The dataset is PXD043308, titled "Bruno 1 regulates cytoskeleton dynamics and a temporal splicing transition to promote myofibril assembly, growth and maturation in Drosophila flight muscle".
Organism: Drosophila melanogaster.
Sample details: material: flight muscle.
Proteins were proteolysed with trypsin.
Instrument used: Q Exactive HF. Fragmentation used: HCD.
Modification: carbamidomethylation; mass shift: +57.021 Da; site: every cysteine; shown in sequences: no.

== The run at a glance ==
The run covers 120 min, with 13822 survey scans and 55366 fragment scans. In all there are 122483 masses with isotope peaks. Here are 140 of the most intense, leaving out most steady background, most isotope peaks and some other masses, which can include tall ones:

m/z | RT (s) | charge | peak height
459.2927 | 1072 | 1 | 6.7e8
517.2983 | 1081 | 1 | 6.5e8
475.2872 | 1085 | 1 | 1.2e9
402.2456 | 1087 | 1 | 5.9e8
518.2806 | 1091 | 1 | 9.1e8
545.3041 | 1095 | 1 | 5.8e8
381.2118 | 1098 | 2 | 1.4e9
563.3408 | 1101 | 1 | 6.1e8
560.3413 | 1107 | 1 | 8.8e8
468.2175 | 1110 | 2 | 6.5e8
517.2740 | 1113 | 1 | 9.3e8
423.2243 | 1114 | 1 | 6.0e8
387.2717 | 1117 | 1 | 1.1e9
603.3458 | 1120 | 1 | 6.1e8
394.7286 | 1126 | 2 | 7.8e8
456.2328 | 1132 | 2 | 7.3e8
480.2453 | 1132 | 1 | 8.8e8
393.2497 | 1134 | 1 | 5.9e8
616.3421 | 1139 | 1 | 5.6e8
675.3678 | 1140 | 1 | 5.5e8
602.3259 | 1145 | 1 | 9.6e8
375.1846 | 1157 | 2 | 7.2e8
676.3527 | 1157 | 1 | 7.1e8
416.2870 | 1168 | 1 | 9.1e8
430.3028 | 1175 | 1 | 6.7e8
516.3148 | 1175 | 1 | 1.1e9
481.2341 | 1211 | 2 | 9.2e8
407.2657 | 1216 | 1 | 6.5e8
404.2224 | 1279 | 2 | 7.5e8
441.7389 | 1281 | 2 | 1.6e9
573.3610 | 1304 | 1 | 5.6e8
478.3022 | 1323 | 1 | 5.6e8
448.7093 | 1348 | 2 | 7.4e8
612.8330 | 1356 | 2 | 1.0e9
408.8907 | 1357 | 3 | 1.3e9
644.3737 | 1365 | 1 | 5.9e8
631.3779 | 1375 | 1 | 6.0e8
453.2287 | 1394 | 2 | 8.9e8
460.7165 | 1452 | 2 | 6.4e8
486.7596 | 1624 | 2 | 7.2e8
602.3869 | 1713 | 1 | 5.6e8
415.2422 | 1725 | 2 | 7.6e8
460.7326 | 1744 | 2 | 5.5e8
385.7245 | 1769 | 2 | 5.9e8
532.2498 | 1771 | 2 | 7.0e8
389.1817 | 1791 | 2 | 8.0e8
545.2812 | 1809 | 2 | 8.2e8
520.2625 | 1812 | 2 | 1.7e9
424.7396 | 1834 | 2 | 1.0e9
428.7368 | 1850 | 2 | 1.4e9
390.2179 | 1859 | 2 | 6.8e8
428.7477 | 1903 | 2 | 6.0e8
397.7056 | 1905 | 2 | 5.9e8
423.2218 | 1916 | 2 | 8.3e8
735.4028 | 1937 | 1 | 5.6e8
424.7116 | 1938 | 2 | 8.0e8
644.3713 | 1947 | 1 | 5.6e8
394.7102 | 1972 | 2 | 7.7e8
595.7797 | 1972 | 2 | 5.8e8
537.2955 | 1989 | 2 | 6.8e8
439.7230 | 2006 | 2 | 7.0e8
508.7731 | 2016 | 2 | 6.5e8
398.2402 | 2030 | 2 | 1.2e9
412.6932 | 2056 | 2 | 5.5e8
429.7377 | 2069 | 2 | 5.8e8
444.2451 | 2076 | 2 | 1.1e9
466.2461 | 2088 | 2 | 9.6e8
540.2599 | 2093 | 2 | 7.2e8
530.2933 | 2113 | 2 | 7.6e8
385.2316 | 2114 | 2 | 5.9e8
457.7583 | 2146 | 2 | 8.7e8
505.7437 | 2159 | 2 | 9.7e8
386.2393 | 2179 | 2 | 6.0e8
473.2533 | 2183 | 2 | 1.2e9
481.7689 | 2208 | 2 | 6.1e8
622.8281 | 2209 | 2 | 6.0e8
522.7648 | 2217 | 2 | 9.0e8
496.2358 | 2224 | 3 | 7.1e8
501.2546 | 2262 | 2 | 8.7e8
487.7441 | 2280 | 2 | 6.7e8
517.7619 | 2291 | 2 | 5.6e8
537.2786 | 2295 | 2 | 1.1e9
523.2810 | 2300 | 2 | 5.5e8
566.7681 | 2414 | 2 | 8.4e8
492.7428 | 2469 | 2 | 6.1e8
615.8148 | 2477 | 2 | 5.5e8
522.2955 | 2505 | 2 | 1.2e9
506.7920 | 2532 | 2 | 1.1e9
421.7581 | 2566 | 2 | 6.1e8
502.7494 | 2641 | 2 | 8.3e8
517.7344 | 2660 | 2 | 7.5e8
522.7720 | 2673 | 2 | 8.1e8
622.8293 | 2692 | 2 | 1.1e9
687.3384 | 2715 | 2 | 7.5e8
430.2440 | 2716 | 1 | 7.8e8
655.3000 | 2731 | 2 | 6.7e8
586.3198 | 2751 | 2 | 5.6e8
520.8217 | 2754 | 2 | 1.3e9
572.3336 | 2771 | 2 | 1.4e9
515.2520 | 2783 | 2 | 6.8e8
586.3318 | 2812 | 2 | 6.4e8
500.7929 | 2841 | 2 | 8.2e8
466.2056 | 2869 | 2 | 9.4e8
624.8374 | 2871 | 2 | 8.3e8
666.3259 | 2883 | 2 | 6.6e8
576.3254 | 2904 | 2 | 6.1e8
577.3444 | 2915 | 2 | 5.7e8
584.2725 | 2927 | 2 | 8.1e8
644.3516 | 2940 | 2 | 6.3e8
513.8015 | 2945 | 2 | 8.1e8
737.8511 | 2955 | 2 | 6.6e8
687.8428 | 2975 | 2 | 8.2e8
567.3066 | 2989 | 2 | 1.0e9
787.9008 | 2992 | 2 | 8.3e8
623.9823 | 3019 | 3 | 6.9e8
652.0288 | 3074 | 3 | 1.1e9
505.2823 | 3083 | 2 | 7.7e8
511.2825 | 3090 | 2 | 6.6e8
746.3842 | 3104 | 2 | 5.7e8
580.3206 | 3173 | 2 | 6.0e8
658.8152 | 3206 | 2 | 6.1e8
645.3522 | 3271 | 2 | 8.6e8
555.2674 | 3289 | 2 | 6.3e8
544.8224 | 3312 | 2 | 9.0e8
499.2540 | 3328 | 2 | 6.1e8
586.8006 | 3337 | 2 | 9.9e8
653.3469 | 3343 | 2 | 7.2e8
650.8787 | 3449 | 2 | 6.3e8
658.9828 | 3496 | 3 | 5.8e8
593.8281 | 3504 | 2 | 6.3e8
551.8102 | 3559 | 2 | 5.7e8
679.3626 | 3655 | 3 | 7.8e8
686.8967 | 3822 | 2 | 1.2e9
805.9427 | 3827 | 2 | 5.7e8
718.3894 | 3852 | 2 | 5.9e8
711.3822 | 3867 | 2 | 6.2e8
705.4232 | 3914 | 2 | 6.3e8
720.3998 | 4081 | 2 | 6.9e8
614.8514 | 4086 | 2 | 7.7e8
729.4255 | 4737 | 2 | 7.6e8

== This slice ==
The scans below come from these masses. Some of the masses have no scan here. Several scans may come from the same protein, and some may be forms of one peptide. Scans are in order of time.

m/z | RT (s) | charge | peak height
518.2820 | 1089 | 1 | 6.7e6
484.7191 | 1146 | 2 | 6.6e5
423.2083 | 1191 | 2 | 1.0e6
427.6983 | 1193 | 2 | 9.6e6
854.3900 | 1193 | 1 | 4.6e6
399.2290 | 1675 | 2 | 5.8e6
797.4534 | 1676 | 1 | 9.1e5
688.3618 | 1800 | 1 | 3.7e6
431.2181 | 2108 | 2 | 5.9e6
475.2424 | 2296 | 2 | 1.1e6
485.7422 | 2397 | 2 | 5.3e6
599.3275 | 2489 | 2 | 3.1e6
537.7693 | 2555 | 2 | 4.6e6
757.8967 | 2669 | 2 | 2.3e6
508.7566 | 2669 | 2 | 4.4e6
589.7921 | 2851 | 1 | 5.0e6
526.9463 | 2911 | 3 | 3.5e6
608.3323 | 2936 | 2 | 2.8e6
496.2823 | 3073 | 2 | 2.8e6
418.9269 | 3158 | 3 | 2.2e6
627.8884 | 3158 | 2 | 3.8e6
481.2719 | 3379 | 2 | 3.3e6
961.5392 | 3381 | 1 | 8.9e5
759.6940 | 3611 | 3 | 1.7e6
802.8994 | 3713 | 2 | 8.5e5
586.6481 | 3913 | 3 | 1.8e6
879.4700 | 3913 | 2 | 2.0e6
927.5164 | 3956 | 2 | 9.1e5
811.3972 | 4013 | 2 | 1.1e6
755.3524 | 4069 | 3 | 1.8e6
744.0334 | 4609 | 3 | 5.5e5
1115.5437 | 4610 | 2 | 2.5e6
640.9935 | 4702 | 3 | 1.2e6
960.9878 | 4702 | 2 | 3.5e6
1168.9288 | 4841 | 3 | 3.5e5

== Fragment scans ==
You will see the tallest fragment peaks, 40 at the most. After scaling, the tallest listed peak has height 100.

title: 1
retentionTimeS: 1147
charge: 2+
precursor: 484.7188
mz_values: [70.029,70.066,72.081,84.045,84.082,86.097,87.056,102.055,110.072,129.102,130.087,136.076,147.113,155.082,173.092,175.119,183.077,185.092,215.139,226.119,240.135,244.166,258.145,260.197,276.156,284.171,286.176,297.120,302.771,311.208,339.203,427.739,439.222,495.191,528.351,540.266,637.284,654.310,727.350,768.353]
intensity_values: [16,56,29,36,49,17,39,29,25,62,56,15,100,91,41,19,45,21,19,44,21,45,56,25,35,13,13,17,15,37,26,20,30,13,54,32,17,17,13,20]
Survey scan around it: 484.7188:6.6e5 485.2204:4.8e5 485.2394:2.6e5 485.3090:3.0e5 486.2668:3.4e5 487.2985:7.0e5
Fragment ions: immonium E-H2O (84.045), immonium K-NH3 (84.082), immonium N (87.056), a1 (102.055), y1-H2O (129.102), y1-NH3 (130.087), immonium Y (136.076), y1 (147.113), a2 (173.092), b2-H2O (183.077), y2-H2O (258.145), y2 (276.156), b3-H2O (297.120), y3 (439.222), y4 (540.266), y5-NH3 (637.284), y5 (654.310), y6 (768.353)
Hits: {"EANNTYEK": "99%"}
Protein: Laminin subunit gamma-1 (LanB2, P15215)

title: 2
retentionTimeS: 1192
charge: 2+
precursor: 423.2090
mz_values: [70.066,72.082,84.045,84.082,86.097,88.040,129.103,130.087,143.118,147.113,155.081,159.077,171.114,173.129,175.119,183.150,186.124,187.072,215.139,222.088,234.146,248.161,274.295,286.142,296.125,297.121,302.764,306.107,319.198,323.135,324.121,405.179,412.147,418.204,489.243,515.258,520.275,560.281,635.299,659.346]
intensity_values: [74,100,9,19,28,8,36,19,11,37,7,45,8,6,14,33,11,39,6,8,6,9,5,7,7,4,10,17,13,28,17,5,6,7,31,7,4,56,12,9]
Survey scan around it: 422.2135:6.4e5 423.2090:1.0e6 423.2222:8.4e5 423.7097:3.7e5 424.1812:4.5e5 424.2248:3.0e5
Fragment ions: immonium V (72.082), immonium E-H2O (84.045), a1 (88.040), int AV-CO (143.118), a2 (159.077), int AV (171.114), y1 (175.119), b2 (187.072), b3 (286.142), y3 (418.204), y4 (489.243), y5 (560.281), y6 (659.346)
Hits: {"DAVAANER": "99%"}
Protein: Laminin subunit gamma-1 (LanB2, P15215)

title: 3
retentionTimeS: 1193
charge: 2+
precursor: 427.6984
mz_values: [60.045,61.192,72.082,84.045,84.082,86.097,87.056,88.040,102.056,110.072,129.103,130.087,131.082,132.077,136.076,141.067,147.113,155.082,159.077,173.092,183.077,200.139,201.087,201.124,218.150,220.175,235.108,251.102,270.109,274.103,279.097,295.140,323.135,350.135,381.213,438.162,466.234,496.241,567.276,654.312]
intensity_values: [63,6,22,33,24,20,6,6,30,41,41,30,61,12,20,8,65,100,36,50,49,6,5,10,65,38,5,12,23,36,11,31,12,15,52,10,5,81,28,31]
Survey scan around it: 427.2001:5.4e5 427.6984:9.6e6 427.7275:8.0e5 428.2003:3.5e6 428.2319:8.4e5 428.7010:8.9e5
Fragment ions: immonium S (60.045), immonium E-H2O (84.045), immonium K-NH3 (84.082), immonium D (88.040), a1 (102.056), y1-H2O (129.103), y1-NH3 (130.087), int AS-CO (131.082), immonium Y (136.076), int AS-H2O (141.067), y1 (147.113), int AS (159.077), a2 (173.092), b2-H2O (183.077), y2-H2O (200.139), b2 (201.087), y2-NH3 (201.124), y2 (218.150), int YA (235.108), int DY-CO (251.102), b3-H2O (270.109), int SAD (274.103), int DY (279.097), int ADY (350.135), y3 (381.213), y4 (496.241), y5 (567.276), y6 (654.312)
Hits: {"EASADYAK": "99%"}
Protein: Small ribosomal subunit protein eS6 (RpS6, P29327)

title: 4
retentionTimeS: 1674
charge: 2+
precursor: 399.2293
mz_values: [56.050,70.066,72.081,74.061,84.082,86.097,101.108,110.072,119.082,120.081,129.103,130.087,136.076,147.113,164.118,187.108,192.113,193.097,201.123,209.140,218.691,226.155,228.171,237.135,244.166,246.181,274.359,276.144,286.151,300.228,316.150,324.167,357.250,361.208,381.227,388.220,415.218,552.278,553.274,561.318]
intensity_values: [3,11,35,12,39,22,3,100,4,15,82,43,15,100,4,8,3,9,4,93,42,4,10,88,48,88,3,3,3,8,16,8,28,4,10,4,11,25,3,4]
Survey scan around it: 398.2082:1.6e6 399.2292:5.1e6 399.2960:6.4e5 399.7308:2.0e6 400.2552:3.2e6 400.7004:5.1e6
Fragment ions: immonium V (72.081), immonium K-NH3 (84.082), immonium L/I (86.097), immonium K (101.108), immonium H (110.072), y1-H2O (129.103), y1-NH3 (130.087), y1 (147.113), int VS (187.108), int SL (201.123), a2 (209.140), y2-H2O (228.171), b2 (237.135), y2 (246.181), int SLD (316.150), b3 (324.167), y3 (361.208), int VSLD (415.218), b5 (552.278)
Hits: {"HVSLDVK": "99%"}
Protein: Trehalose transporter 1 (Tret1, A1Z8N1)

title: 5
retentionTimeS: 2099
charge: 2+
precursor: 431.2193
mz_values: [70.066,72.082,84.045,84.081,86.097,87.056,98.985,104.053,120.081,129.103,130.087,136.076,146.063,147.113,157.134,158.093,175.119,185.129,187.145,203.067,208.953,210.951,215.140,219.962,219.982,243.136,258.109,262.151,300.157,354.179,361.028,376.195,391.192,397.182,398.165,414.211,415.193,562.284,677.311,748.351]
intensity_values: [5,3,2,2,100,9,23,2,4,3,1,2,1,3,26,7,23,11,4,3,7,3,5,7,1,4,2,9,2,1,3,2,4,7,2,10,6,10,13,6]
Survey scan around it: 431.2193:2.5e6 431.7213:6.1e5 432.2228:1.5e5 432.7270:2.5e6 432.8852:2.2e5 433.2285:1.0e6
Fragment ions: immonium E-H2O (84.045), immonium L/I (86.097), y1-NH3 (158.093), y1 (175.119), y3 (391.192), y6 (748.351)
Hits: {"LLDESER": "30%", "LVEEESR": "20%"}
Different peptides fit this precursor.
Protein: Nucleotide exchange factor Sil1 (Sil1, Q9VBV5), if the peptide is right

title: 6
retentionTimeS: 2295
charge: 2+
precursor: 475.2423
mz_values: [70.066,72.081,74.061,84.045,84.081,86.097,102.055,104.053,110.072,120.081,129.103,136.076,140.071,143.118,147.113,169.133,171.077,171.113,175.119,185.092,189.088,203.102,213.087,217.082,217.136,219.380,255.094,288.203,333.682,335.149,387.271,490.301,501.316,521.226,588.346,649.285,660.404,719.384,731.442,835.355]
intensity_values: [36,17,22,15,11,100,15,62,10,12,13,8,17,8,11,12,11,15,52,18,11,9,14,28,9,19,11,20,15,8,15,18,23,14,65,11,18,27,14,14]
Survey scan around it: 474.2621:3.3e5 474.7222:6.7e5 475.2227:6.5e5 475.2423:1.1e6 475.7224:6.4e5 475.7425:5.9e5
Fragment ions: immonium V (72.081), immonium T (74.061), immonium E-H2O (84.045), immonium L/I (86.097), a1 (102.055), immonium M (104.053), y1 (175.119), a2 (203.102), b2-H2O (213.087), y2 (288.203), y3 (387.271), y4 (501.316), y5 (588.346), y6 (719.384)
Hits: {"ETMSNVLR": "99%"}
Protein: alpha-glucosidase (Mal-A5, Q5U124)

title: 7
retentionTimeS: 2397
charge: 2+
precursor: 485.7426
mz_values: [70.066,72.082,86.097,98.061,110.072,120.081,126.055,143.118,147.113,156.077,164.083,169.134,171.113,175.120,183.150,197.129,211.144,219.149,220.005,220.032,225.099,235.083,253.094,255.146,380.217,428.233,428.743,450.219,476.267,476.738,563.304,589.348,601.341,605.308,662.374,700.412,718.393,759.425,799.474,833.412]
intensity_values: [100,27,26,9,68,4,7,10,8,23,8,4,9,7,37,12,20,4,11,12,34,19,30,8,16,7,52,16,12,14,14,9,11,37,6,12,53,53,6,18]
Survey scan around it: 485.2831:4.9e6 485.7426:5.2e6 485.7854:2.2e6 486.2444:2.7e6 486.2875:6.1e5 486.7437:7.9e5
Fragment ions: immonium P (70.066), immonium L/I (86.097), immonium H (110.072), immonium F (120.081), int GL-CO (143.118), int GL (171.113), y1 (175.120), int LP-CO (183.150), int LP (211.144), a2 (225.099), b2-H2O (235.083), b2 (253.094), y2-NH3 (255.146), precursor-H2O^2 (476.738), y5 (589.348), y6 (718.393), y7 (833.412)
Hits: {"HDEFGLPR": "75%"}

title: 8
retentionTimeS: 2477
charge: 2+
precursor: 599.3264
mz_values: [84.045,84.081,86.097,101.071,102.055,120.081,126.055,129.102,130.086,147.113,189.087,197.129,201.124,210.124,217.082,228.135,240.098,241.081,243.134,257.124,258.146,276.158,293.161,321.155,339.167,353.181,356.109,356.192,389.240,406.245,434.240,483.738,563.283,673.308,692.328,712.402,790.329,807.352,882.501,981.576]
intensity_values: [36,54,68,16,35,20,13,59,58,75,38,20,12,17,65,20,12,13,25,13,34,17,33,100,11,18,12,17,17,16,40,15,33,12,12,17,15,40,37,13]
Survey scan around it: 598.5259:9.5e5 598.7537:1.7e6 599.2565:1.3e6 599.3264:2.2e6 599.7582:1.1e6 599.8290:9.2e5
Fragment ions: immonium E-H2O (84.045), immonium K-NH3 (84.081), immonium L/I (86.097), immonium E (102.055), y1-H2O (129.102), y1-NH3 (130.086), y1 (147.113), a2 (189.087), b2 (217.082), y6 (712.402), y8 (882.501), y9 (981.576)
Hits: {"SEVGLELSHVK": "90%"}
Protein: Laminin subunit gamma-1 (LanB2, P15215)

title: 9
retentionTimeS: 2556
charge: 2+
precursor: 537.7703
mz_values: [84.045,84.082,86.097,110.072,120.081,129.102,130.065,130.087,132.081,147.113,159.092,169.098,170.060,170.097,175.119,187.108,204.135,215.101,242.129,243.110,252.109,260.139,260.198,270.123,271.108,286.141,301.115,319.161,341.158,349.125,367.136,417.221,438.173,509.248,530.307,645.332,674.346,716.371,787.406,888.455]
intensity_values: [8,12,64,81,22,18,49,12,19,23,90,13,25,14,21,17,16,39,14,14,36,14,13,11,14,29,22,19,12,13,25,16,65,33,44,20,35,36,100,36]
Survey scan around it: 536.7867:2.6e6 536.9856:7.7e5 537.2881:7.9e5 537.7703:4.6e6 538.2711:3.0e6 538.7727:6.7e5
Fragment ions: immonium Q-NH3 (84.045), immonium L/I (86.097), immonium W (159.092), y1 (175.119), a2 (260.139), b2-H2O (270.123), b3-H2O (341.158), y3 (417.221), y4 (530.307), y5 (645.332), y6 (716.371), y7 (787.406), y8 (888.455)
Hits: {"WTAADLNQR": "99%"}
Protein: Laminin subunit gamma-1 (LanB2, P15215)

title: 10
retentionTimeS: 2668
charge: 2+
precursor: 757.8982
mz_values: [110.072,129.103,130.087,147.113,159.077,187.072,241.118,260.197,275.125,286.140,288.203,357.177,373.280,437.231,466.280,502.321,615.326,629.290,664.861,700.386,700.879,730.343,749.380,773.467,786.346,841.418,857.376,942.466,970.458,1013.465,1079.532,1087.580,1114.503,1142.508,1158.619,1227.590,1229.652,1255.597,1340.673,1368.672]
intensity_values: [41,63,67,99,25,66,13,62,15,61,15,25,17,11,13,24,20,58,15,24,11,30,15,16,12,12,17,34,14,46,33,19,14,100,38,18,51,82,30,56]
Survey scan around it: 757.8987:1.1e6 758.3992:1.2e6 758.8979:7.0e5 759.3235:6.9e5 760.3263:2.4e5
Compared with scan 2, the neutral mass is about 669.38 Da heavier. The peaks in common include scan 2's b2 and b3. Shifted by that mass: that scan's y3 to 1087.580 (y9 here), y4 to 1158.619 (y10 here), y5 to 1229.652 (y11 here).
Fragment ions: y1-H2O (129.103), y1-NH3 (130.087), y1 (147.113), a2 (159.077), b2 (187.072), y2 (260.197), b3 (286.140), b4 (357.177), y3 (373.280), y4 (502.321), y11^2 (615.326), y12^2 (664.861), y13^2 (700.386), precursor-NH3^2 (749.380), b10 (1013.465), y9 (1087.580), b11 (1142.508), y10 (1158.619), a12 (1227.590), y11 (1229.652), b12 (1255.597), a13 (1340.673), b13 (1368.672)
Hits: {"DAVAANERADELLK": "99%"}
Protein: Laminin subunit gamma-1 (LanB2, P15215)

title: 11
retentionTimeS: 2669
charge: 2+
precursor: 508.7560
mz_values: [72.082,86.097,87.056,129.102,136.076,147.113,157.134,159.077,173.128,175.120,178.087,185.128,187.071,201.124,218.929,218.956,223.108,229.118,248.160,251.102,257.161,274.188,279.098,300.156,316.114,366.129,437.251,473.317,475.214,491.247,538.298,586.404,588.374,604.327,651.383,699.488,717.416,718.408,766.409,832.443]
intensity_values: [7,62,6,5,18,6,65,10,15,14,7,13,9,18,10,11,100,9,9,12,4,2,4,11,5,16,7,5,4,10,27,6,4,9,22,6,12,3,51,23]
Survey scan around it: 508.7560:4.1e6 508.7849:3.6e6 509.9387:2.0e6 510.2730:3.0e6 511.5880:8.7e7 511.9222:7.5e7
Fragment ions: immonium V (72.082), immonium L/I (86.097), immonium Y (136.076), y1 (175.120), int DI-CO (201.124), a2 (223.108), int DI (229.118), b2 (251.102), y2-NH3 (257.161), y2 (274.188), int YD (279.098), b3 (366.129), y3 (437.251), y4 (538.298), y5 (651.383), y6 (766.409)
Hits: {"SYDITYVR": "99%"}
Protein: Laminin subunit gamma-1 (LanB2, P15215)

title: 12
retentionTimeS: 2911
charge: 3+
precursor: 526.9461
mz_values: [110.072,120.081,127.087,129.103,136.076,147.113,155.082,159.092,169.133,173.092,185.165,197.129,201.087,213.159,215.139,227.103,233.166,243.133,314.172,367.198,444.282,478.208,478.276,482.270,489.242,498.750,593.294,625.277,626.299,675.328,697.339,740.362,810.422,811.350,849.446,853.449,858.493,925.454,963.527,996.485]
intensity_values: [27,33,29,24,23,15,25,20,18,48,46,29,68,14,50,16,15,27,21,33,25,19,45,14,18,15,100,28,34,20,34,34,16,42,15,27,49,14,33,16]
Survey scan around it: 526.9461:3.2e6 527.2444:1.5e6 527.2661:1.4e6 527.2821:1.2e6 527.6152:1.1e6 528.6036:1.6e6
Fragment ions: immonium H (110.072), a2 (185.165), b2 (213.159), int LEA (314.172), y4 (489.242), y9^2 (498.750), y5 (626.299), y12-NH3^2 (675.328), y6 (697.339), y7 (810.422), y8 (925.454), y9 (996.485)
Hits: {"VLQLEADIAHQEGR": "99%"}
Protein: Mitochondrial ribonuclease P protein 1 homolog (rswl, Q7JUX9)

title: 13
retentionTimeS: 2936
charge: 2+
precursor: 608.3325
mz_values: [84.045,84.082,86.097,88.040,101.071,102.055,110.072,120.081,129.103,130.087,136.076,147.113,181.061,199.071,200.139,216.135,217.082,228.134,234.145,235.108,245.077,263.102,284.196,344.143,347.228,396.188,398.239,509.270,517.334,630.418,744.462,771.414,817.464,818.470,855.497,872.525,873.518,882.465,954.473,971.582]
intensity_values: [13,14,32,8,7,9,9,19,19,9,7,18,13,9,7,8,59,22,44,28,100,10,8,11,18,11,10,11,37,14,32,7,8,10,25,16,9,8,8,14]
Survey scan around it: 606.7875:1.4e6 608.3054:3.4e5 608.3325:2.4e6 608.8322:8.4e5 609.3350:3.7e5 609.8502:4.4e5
Fragment ions: immonium E-H2O (84.045), immonium K-NH3 (84.082), immonium L/I (86.097), a1 (88.040), immonium Q (101.071), immonium E (102.055), y1-H2O (129.103), y1-NH3 (130.087), y1 (147.113), int VQ-CO (200.139), y2-H2O (216.135), a2 (217.082), int VQ (228.134), y2 (234.145), b2 (245.077), int IGL (284.196), b3 (344.143), y3 (347.228), int NIGL (398.239), y5 (517.334), y6 (630.418), y7 (744.462), y8-NH3 (855.497), y8 (872.525), y9 (971.582)
Hits: {"DEVQNIGLISK": "99%"}
Protein: Laminin subunit gamma-1 (LanB2, P15215)

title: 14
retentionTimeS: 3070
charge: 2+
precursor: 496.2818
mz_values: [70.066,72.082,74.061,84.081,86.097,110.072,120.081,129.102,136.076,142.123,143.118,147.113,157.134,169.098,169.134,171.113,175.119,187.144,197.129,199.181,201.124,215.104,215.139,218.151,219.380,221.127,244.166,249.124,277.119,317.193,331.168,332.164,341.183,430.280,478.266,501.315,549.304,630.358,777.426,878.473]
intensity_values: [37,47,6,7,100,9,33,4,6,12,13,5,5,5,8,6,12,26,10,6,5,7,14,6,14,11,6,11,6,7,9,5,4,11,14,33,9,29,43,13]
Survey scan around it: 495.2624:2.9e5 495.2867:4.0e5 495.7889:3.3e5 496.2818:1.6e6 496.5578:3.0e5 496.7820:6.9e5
Fragment ions: immonium T (74.061), immonium L/I (86.097), immonium F (120.081), y1 (175.119), a2 (187.144), b2-H2O (197.129), b2 (215.139), int TF-CO (221.127), int TF (249.124), int FE (277.119), y3 (317.193), y4 (430.280), y5 (501.315), y6 (630.358), y7 (777.426), y8 (878.473)
Hits: {"ITFEALAAR": "99%"}
Protein: Krueppel homolog 2 (Kr-h2, Q9V447)

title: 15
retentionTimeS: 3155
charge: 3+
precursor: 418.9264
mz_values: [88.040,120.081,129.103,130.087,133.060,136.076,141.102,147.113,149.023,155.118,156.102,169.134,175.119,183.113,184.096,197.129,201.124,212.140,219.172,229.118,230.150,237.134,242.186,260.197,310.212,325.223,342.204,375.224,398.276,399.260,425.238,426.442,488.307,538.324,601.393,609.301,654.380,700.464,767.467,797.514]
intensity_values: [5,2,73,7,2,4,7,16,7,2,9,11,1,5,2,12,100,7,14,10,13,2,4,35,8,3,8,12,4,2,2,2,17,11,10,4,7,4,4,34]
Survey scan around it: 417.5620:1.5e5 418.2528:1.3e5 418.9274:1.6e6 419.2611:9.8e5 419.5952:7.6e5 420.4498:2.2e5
Fragment ions: a1 (88.040), y1-H2O (129.103), y1-NH3 (130.087), y1 (147.113), int PV-CO (169.134), int PV (197.129), a2 (201.124), int TK-H2O (212.140), b2 (229.118), int TK (230.150), y2-H2O (242.186), y2 (260.197), int PVI (310.212), int KPV (325.223), int IID (342.204), y3 (375.224), y7^2 (399.260), y4 (488.307), int PVIID (538.324), y5 (601.393), b6 (654.380), y6 (700.464), b7 (767.467), y7 (797.514)
Hits: {"DITKPVIIDLK": "99%"}
Protein: Trehalose transporter 1 (Tret1, A1Z8N1)

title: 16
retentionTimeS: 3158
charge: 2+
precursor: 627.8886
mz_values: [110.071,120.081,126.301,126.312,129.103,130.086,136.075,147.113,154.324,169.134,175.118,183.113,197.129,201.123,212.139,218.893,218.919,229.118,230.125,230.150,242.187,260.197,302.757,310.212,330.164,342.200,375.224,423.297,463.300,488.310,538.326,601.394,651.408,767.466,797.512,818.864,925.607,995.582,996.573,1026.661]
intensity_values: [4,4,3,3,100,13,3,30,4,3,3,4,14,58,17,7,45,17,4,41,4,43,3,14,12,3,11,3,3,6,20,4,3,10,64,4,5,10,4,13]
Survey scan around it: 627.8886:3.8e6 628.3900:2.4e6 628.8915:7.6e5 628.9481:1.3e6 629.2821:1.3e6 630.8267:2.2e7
Same neutral mass as scan 15, in a different charge state and at about the same time. Recurring here: that scan's b2, b7, y1, y2, y3, y4, y5 and y7.
Fragment ions: y1-H2O (129.103), y1-NH3 (130.086), y1 (147.113), int PV-CO (169.134), int PV (197.129), a2 (201.123), int TK-H2O (212.139), b2 (229.118), int TK (230.150), y2-H2O (242.187), y2 (260.197), int PVI (310.212), b3 (330.164), int IID (342.200), y3 (375.224), int PVII (423.297), y4 (488.310), int PVIID (538.326), y5 (601.394), int PVIIDL (651.408), b7 (767.466), y7 (797.512), y8 (925.607), b9 (995.582), y9 (1026.661)
Hits: {"DITKPVIIDLK": "99%"}
Protein: Trehalose transporter 1 (Tret1, A1Z8N1)

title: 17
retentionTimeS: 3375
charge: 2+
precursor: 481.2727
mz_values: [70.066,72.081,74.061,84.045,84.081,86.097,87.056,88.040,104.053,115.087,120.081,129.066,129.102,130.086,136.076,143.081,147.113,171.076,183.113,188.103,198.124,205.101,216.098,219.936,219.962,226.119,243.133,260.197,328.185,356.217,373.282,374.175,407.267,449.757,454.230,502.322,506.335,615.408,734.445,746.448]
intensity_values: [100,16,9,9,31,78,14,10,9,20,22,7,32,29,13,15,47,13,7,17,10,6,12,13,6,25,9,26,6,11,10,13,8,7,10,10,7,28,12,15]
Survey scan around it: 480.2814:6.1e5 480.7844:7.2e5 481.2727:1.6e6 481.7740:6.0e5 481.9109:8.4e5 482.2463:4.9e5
Fragment ions: immonium T (74.061), immonium E-H2O (84.045), immonium K-NH3 (84.081), immonium L/I (86.097), a1 (87.056), immonium M (104.053), y1-H2O (129.102), y1-NH3 (130.086), y1 (147.113), a2 (188.103), b2 (216.098), y2 (260.197), int LEL (356.217), y3 (373.282), int MLE (374.175), y4 (502.322), y5 (615.408), y6 (746.448)
Hits: {"NTMLELLK": "99%"}
Protein: Trehalose transporter 1 (Tret1, A1Z8N1)

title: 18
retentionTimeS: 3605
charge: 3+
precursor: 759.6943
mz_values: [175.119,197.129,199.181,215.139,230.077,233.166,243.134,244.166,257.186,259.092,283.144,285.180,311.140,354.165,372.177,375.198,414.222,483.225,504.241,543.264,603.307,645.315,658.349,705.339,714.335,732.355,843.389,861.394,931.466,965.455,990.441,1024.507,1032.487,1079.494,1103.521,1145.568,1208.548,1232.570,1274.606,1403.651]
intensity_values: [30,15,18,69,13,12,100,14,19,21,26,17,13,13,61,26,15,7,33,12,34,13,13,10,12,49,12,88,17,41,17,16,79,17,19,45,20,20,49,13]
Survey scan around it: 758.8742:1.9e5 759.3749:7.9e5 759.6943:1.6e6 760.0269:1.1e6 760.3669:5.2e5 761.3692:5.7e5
Fragment ions: none
Hits: unknown

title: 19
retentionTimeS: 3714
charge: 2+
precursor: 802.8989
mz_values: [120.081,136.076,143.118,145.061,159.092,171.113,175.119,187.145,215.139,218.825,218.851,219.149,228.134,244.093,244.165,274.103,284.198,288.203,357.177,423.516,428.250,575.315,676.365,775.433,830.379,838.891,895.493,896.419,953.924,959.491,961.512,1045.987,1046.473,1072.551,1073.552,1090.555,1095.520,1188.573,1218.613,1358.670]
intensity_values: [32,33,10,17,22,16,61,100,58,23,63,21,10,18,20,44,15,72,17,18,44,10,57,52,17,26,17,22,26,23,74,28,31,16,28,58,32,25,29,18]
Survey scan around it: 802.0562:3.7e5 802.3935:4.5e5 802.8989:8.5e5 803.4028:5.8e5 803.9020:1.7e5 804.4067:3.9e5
Fragment ions: b2 (145.061), immonium W (159.092), y1 (175.119), b3 (274.103), y2 (288.203), y5 (575.315), y6 (676.365), y7 (775.433), b7 (830.379), y8 (961.512), y9-H2O (1072.551), y9 (1090.555), y10 (1218.613)
Hits: {"SGELQEWVTATDIR": "99%"}
Protein: Laminin subunit gamma-1 (LanB2, P15215)

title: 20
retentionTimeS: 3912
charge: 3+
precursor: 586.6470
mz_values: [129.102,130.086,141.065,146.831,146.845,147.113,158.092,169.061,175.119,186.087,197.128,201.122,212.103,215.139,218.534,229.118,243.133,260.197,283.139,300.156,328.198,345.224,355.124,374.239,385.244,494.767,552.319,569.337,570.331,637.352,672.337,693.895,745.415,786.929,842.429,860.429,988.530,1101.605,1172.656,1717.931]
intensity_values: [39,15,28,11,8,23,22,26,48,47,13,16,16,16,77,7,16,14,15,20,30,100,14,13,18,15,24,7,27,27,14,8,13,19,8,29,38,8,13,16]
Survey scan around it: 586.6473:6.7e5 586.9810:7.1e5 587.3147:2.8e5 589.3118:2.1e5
Fragment ions: y1-H2O (129.102), y1-NH3 (130.086), y1 (147.113), a2 (158.092), b2-NH3 (169.061), b2 (186.087), y2 (260.197), int ADL (300.156), b4-NH3 (355.124), y3 (374.239), y8^2 (494.767), y11^2 (637.352), y12^2 (693.895), y6 (745.415), y14^2 (786.929), y7-H2O (842.429), y7 (860.429), y8 (988.530), y9 (1101.605), y10 (1172.656)
Hits: {"ANADLTAIKDELENLK": "99%"}
Protein: Laminin subunit gamma-1 (LanB2, P15215)

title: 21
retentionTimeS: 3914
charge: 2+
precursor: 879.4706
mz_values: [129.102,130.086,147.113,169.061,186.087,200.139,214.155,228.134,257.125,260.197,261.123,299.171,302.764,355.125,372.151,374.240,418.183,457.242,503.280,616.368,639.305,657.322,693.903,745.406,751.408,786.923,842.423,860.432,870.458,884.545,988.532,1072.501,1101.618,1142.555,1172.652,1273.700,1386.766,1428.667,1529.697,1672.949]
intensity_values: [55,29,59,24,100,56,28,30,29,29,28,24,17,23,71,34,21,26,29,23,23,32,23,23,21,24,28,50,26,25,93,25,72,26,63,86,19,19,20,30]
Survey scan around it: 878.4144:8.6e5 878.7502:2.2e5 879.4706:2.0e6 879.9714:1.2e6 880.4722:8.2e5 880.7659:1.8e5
The same neutral mass as scan 20, in a different charge state and at about the same time. Shared peaks include scan 20's y3, y6, y7, y8, y9, y10, y12^2 and y14^2.
Fragment ions: y1-H2O (129.102), y1-NH3 (130.086), y1 (147.113), b2-NH3 (169.061), b2 (186.087), int NL-CO (200.139), int NL (228.134), b3 (257.125), y2 (260.197), b4-NH3 (355.125), b4 (372.151), y3 (374.240), y4 (503.280), y5 (616.368), b7-H2O (639.305), b7 (657.322), y12^2 (693.903), y6 (745.406), y13^2 (751.408), y14^2 (786.923), y7-H2O (842.423), y7 (860.432), precursor-H2O^2 (870.458), y8 (988.532), y9 (1101.618), b11 (1142.555), y10 (1172.652), y11 (1273.700), y12 (1386.766)
Hits: {"ANADLTAIKDELENLK": "99%"}
Protein: Laminin subunit gamma-1 (LanB2, P15215)

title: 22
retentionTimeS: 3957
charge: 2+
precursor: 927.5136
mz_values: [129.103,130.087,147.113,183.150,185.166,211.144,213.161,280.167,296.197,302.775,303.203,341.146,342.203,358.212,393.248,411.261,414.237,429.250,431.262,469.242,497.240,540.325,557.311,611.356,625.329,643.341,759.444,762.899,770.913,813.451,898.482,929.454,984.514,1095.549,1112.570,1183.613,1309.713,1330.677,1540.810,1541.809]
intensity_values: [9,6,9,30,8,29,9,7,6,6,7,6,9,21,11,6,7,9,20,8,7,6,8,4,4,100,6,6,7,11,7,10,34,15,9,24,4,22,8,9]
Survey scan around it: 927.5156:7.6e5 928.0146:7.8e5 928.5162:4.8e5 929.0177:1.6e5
Fragment ions: y1-H2O (129.103), y1-NH3 (130.087), y1 (147.113), int LP-CO (183.150), int LP (211.144), b3-H2O (296.197), y3 (303.203), int PDQ (341.146), int PIF (358.212), b4-H2O (393.248), b4 (411.261), y4-NH3 (414.237), int PIFA (429.250), y4 (431.262), int PDQGV (497.240), int PIFAQ (557.311), y6-H2O (625.329), y6 (643.341), y15^2 (770.913), y8 (813.451), y10 (984.514), y11-NH3 (1095.549), y11 (1112.570), y12 (1183.613), y13 (1330.677), y15 (1540.810), y15 13C (1541.809)
Hits: {"ISLPIFAQGNGIPDQGVK": "99%"}
Protein: Laminin subunit gamma-1 (LanB2, P15215)

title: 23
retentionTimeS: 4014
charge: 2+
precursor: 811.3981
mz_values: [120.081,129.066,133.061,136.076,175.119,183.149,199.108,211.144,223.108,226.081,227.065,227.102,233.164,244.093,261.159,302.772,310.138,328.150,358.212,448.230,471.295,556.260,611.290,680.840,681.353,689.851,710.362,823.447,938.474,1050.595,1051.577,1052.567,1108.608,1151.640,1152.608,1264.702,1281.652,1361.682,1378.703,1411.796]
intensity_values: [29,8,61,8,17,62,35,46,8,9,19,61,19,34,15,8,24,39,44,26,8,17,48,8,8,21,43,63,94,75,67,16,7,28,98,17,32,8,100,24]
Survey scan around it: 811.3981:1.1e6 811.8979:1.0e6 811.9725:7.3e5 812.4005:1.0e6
Fragment ions: immonium Y (136.076), y1 (175.119), int PE-CO (199.108), b2-H2O (226.081), b2-NH3 (227.065), int PE (227.102), b2 (244.093), int PET-H2O (310.138), int PET (328.150), y3 (448.230), int PETID (556.260), y4 (611.290), y11^2 (689.851), y5 (710.362), y6 (823.447), y7 (938.474), y9 (1152.608), y10 (1281.652), y11-NH3 (1361.682), y11 (1378.703)
Hits: {"DQPETIDLVYSWR": "99%"}
Protein: alpha-glucosidase (Mal-A5, Q5U124)

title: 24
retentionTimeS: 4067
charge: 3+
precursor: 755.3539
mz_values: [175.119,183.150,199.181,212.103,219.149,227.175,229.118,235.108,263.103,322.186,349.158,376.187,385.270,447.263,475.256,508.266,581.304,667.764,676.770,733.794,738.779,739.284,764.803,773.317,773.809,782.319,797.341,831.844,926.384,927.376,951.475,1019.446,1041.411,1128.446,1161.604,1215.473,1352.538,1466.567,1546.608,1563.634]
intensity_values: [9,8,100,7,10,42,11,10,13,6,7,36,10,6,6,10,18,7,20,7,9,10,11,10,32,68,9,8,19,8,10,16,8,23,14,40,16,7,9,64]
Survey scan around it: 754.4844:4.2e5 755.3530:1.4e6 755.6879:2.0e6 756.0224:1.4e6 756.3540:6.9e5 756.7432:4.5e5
Fragment ions: y1 (175.119), a2 (199.181), int PN (212.103), b2 (227.175), int LD (229.118), int DF-CO (235.108), int DF (263.103), y2 (322.186), int LDF (376.187), int LDFV (475.256), y3 (508.266), y10-H2O^2 (667.764), y10^2 (676.770), y11^2 (733.794), y12-H2O^2 (773.317), y12-NH3^2 (773.809), y12^2 (782.319), y5 (797.341), y13^2 (831.844), y6 (926.384), y16^2 (1019.446), y7 (1041.411), y8 (1128.446), y9 (1215.473), y10 (1352.538), y11 (1466.567), y12-NH3 (1546.608), y12 (1563.634)
Hits: {"IILDFVPNHSSDECEWFR": "99%"}
Protein: alpha-glucosidase (Mal-A5, Q5U124)

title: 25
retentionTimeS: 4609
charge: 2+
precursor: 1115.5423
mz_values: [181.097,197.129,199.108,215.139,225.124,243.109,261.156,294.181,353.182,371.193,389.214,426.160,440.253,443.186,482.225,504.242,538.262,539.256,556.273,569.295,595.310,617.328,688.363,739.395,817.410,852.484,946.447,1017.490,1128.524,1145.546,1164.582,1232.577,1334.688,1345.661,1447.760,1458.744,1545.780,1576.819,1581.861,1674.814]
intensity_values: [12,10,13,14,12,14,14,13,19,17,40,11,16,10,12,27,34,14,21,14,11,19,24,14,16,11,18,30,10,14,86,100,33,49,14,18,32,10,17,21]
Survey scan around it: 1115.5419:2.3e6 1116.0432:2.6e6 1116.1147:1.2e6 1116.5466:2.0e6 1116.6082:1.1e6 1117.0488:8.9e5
Fragment ions: a2 (215.139), b2-H2O (225.124), int QN (243.109), y2 (261.156), b3-H2O (353.182), b3 (371.193), y4 (389.214), int QNAE (443.186), y5 (504.242), b5-H2O (538.262), b5 (556.273), y6 (617.328), y7 (688.363), y8 (817.410), y9 (946.447), y10 (1017.490), y11-NH3 (1128.524), y11 (1145.546), y12 (1232.577), y13 (1345.661), y14 (1458.744), y15 (1545.780), y16 (1674.814)
Hits: {"EIQNAESLISQAEEALDGANK": "99%"}
Protein: Laminin subunit gamma-1 (LanB2, P15215)

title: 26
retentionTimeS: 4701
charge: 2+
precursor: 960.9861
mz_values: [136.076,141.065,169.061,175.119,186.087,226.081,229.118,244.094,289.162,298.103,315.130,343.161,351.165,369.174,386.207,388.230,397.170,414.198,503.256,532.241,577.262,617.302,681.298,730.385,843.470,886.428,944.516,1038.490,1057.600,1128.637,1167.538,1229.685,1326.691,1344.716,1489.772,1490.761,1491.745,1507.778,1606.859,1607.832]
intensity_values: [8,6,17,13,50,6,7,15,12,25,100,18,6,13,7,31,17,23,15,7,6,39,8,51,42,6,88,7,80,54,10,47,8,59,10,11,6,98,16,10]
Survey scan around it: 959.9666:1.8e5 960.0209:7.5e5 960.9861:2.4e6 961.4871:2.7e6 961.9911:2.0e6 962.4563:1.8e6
Fragment ions: immonium Y (136.076), b2-NH3 (169.061), y1 (175.119), b2 (186.087), int NE-H2O (226.081), int EV (229.118), int NE (244.094), y2 (289.162), b3-NH3 (298.103), b3 (315.130), int NEV (343.161), y3 (388.230), b4-NH3 (397.170), b4 (414.198), y4 (503.256), b5 (577.262), y5 (617.302), y6 (730.385), y7 (843.470), y8 (944.516), y9 (1057.600), y10 (1128.637), y11 (1229.685), y12-H2O (1326.691), y12 (1344.716), y13-H2O (1489.772), y13-NH3 (1490.761), y13 (1507.778)
Hits: {"ANEVYDTALTLLNDVNR": "99%"}
Protein: Laminin subunit gamma-1 (LanB2, P15215)

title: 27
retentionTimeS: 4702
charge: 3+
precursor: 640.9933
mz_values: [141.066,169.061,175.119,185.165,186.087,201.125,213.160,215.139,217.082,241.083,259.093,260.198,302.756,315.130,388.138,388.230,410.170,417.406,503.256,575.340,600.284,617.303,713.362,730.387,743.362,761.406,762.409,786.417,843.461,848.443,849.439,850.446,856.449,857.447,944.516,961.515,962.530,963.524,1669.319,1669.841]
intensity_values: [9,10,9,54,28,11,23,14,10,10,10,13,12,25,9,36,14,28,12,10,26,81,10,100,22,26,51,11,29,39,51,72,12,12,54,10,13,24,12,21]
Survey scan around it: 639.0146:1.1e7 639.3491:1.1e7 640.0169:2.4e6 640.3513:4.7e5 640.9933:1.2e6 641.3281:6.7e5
The same neutral mass as scan 26, in a different charge state and at about the same time. Shared peaks include that scan's b3, y1, y3, y4, y5, y6, y7 and y8.
Fragment ions: b2-NH3 (169.061), y1 (175.119), b2 (186.087), int LT (215.139), int DT (217.082), b3 (315.130), y3 (388.230), y4 (503.256), y5 (617.303), y6-NH3 (713.362), y6 (730.387), y7 (843.461), y8 (944.516)
Hits: {"ANEVYDTALTLLNDVNR": "99%"}
Protein: Laminin subunit gamma-1 (LanB2, P15215)

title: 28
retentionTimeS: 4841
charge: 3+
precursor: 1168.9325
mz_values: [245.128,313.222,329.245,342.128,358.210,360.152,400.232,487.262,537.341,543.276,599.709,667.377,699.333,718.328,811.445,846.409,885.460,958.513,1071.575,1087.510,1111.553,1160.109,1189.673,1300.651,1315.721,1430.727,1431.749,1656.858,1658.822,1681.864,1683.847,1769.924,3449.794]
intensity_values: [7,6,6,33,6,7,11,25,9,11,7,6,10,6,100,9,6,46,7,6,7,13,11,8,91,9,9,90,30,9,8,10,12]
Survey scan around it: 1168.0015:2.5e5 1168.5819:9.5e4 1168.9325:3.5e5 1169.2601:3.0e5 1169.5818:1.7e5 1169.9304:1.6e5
Fragment ions: int PF (245.128), int PED (342.128), int PFL (358.210), y3 (400.232), y4 (487.262), b5 (543.276), int PEDPFL (699.333), y7 (811.445), y15^2 (885.460), y8 (958.513), y11 (1315.721), y12 (1430.727), y14 (1656.858), y15 (1769.924)
Hits: {"VESNLSTSNTATSLDTILPEDPFLFPQVSPQR selected as M+1": "85%", "VESNLSTSN[+0.9840]TATSLDTILPEDPFLFPQVSPQR": "5%"}
A deamidated peptide is hard to tell from a heavier isotope of the unmodified one.
Protein: Trehalose transporter 1 (Tret1, A1Z8N1)

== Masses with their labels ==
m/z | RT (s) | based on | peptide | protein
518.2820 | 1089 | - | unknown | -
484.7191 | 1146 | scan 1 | EANNTYEK | LanB2
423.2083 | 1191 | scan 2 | DAVAANER | LanB2
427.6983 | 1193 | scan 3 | EASADYAK | RpS6
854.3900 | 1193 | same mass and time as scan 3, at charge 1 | EASADYAK | RpS6
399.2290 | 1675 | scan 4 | HVSLDVK | Tret1
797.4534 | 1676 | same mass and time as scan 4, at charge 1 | HVSLDVK | Tret1
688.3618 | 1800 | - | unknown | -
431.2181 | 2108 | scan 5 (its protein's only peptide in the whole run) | LLDESER (only a guess) | Sil1, if the peptide is right (rests on one peptide)
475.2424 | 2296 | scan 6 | ETMSNVLR | Mal-A5
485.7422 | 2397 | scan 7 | HDEFGLPR (uncertain) | -
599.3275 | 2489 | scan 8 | SEVGLELSHVK | LanB2
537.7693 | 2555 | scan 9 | WTAADLNQR | LanB2
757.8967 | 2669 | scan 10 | DAVAANERADELLK | LanB2
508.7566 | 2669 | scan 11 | SYDITYVR | LanB2
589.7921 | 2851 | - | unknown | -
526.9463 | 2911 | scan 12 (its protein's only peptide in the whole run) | VLQLEADIAHQEGR | rswl (rests on one peptide)
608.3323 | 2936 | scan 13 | DEVQNIGLISK | LanB2
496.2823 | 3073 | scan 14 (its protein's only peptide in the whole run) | ITFEALAAR | Kr-h2 (rests on one peptide)
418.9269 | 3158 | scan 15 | DITKPVIIDLK | Tret1
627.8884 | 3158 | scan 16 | DITKPVIIDLK | Tret1
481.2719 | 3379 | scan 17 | NTMLELLK | Tret1
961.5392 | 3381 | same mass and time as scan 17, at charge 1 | NTMLELLK | Tret1
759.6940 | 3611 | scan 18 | unknown | -
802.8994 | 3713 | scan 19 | SGELQEWVTATDIR | LanB2
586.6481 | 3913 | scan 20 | ANADLTAIKDELENLK | LanB2
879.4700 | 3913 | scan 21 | ANADLTAIKDELENLK | LanB2
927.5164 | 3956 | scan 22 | ISLPIFAQGNGIPDQGVK | LanB2
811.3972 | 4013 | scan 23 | DQPETIDLVYSWR | Mal-A5
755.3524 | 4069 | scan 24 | IILDFVPNHSSDECEWFR | Mal-A5
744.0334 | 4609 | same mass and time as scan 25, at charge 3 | EIQNAESLISQAEEALDGANK | LanB2
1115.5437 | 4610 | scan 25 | EIQNAESLISQAEEALDGANK | LanB2
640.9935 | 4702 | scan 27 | ANEVYDTALTLLNDVNR | LanB2
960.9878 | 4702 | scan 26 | ANEVYDTALTLLNDVNR | LanB2
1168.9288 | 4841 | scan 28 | VESNLSTSNTATSLDTILPEDPFLFPQVSPQR selected as M+1 | Tret1

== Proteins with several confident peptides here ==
- Scans 1, 2, 8, 9, 10, 11, 13, 19, 20, 21, 22, 25, 26 and 27: 12 peptides of Laminin subunit gamma-1 (LanB2, P15215). These scans cover residues 155-162, 250-263, 545-553, 623-640, 1258-1268, 1285-1301, 1315-1328, 1392-1399, 1427-1447, 1544-1559 and 1615-1625 of its 1639 residues.
- Scans 4, 15, 16, 17 and 28: 4 peptides of Trehalose transporter 1 (Tret1, A1Z8N1). These scans cover residues 42-73, 230-236, 306-316 and 623-630 of its 857 residues.
- Scans 6, 23 and 24: 3 peptides of alpha-glucosidase (Mal-A5, Q5U124). These scans cover residues 134-151, 221-228 and 282-294 of its 630 residues.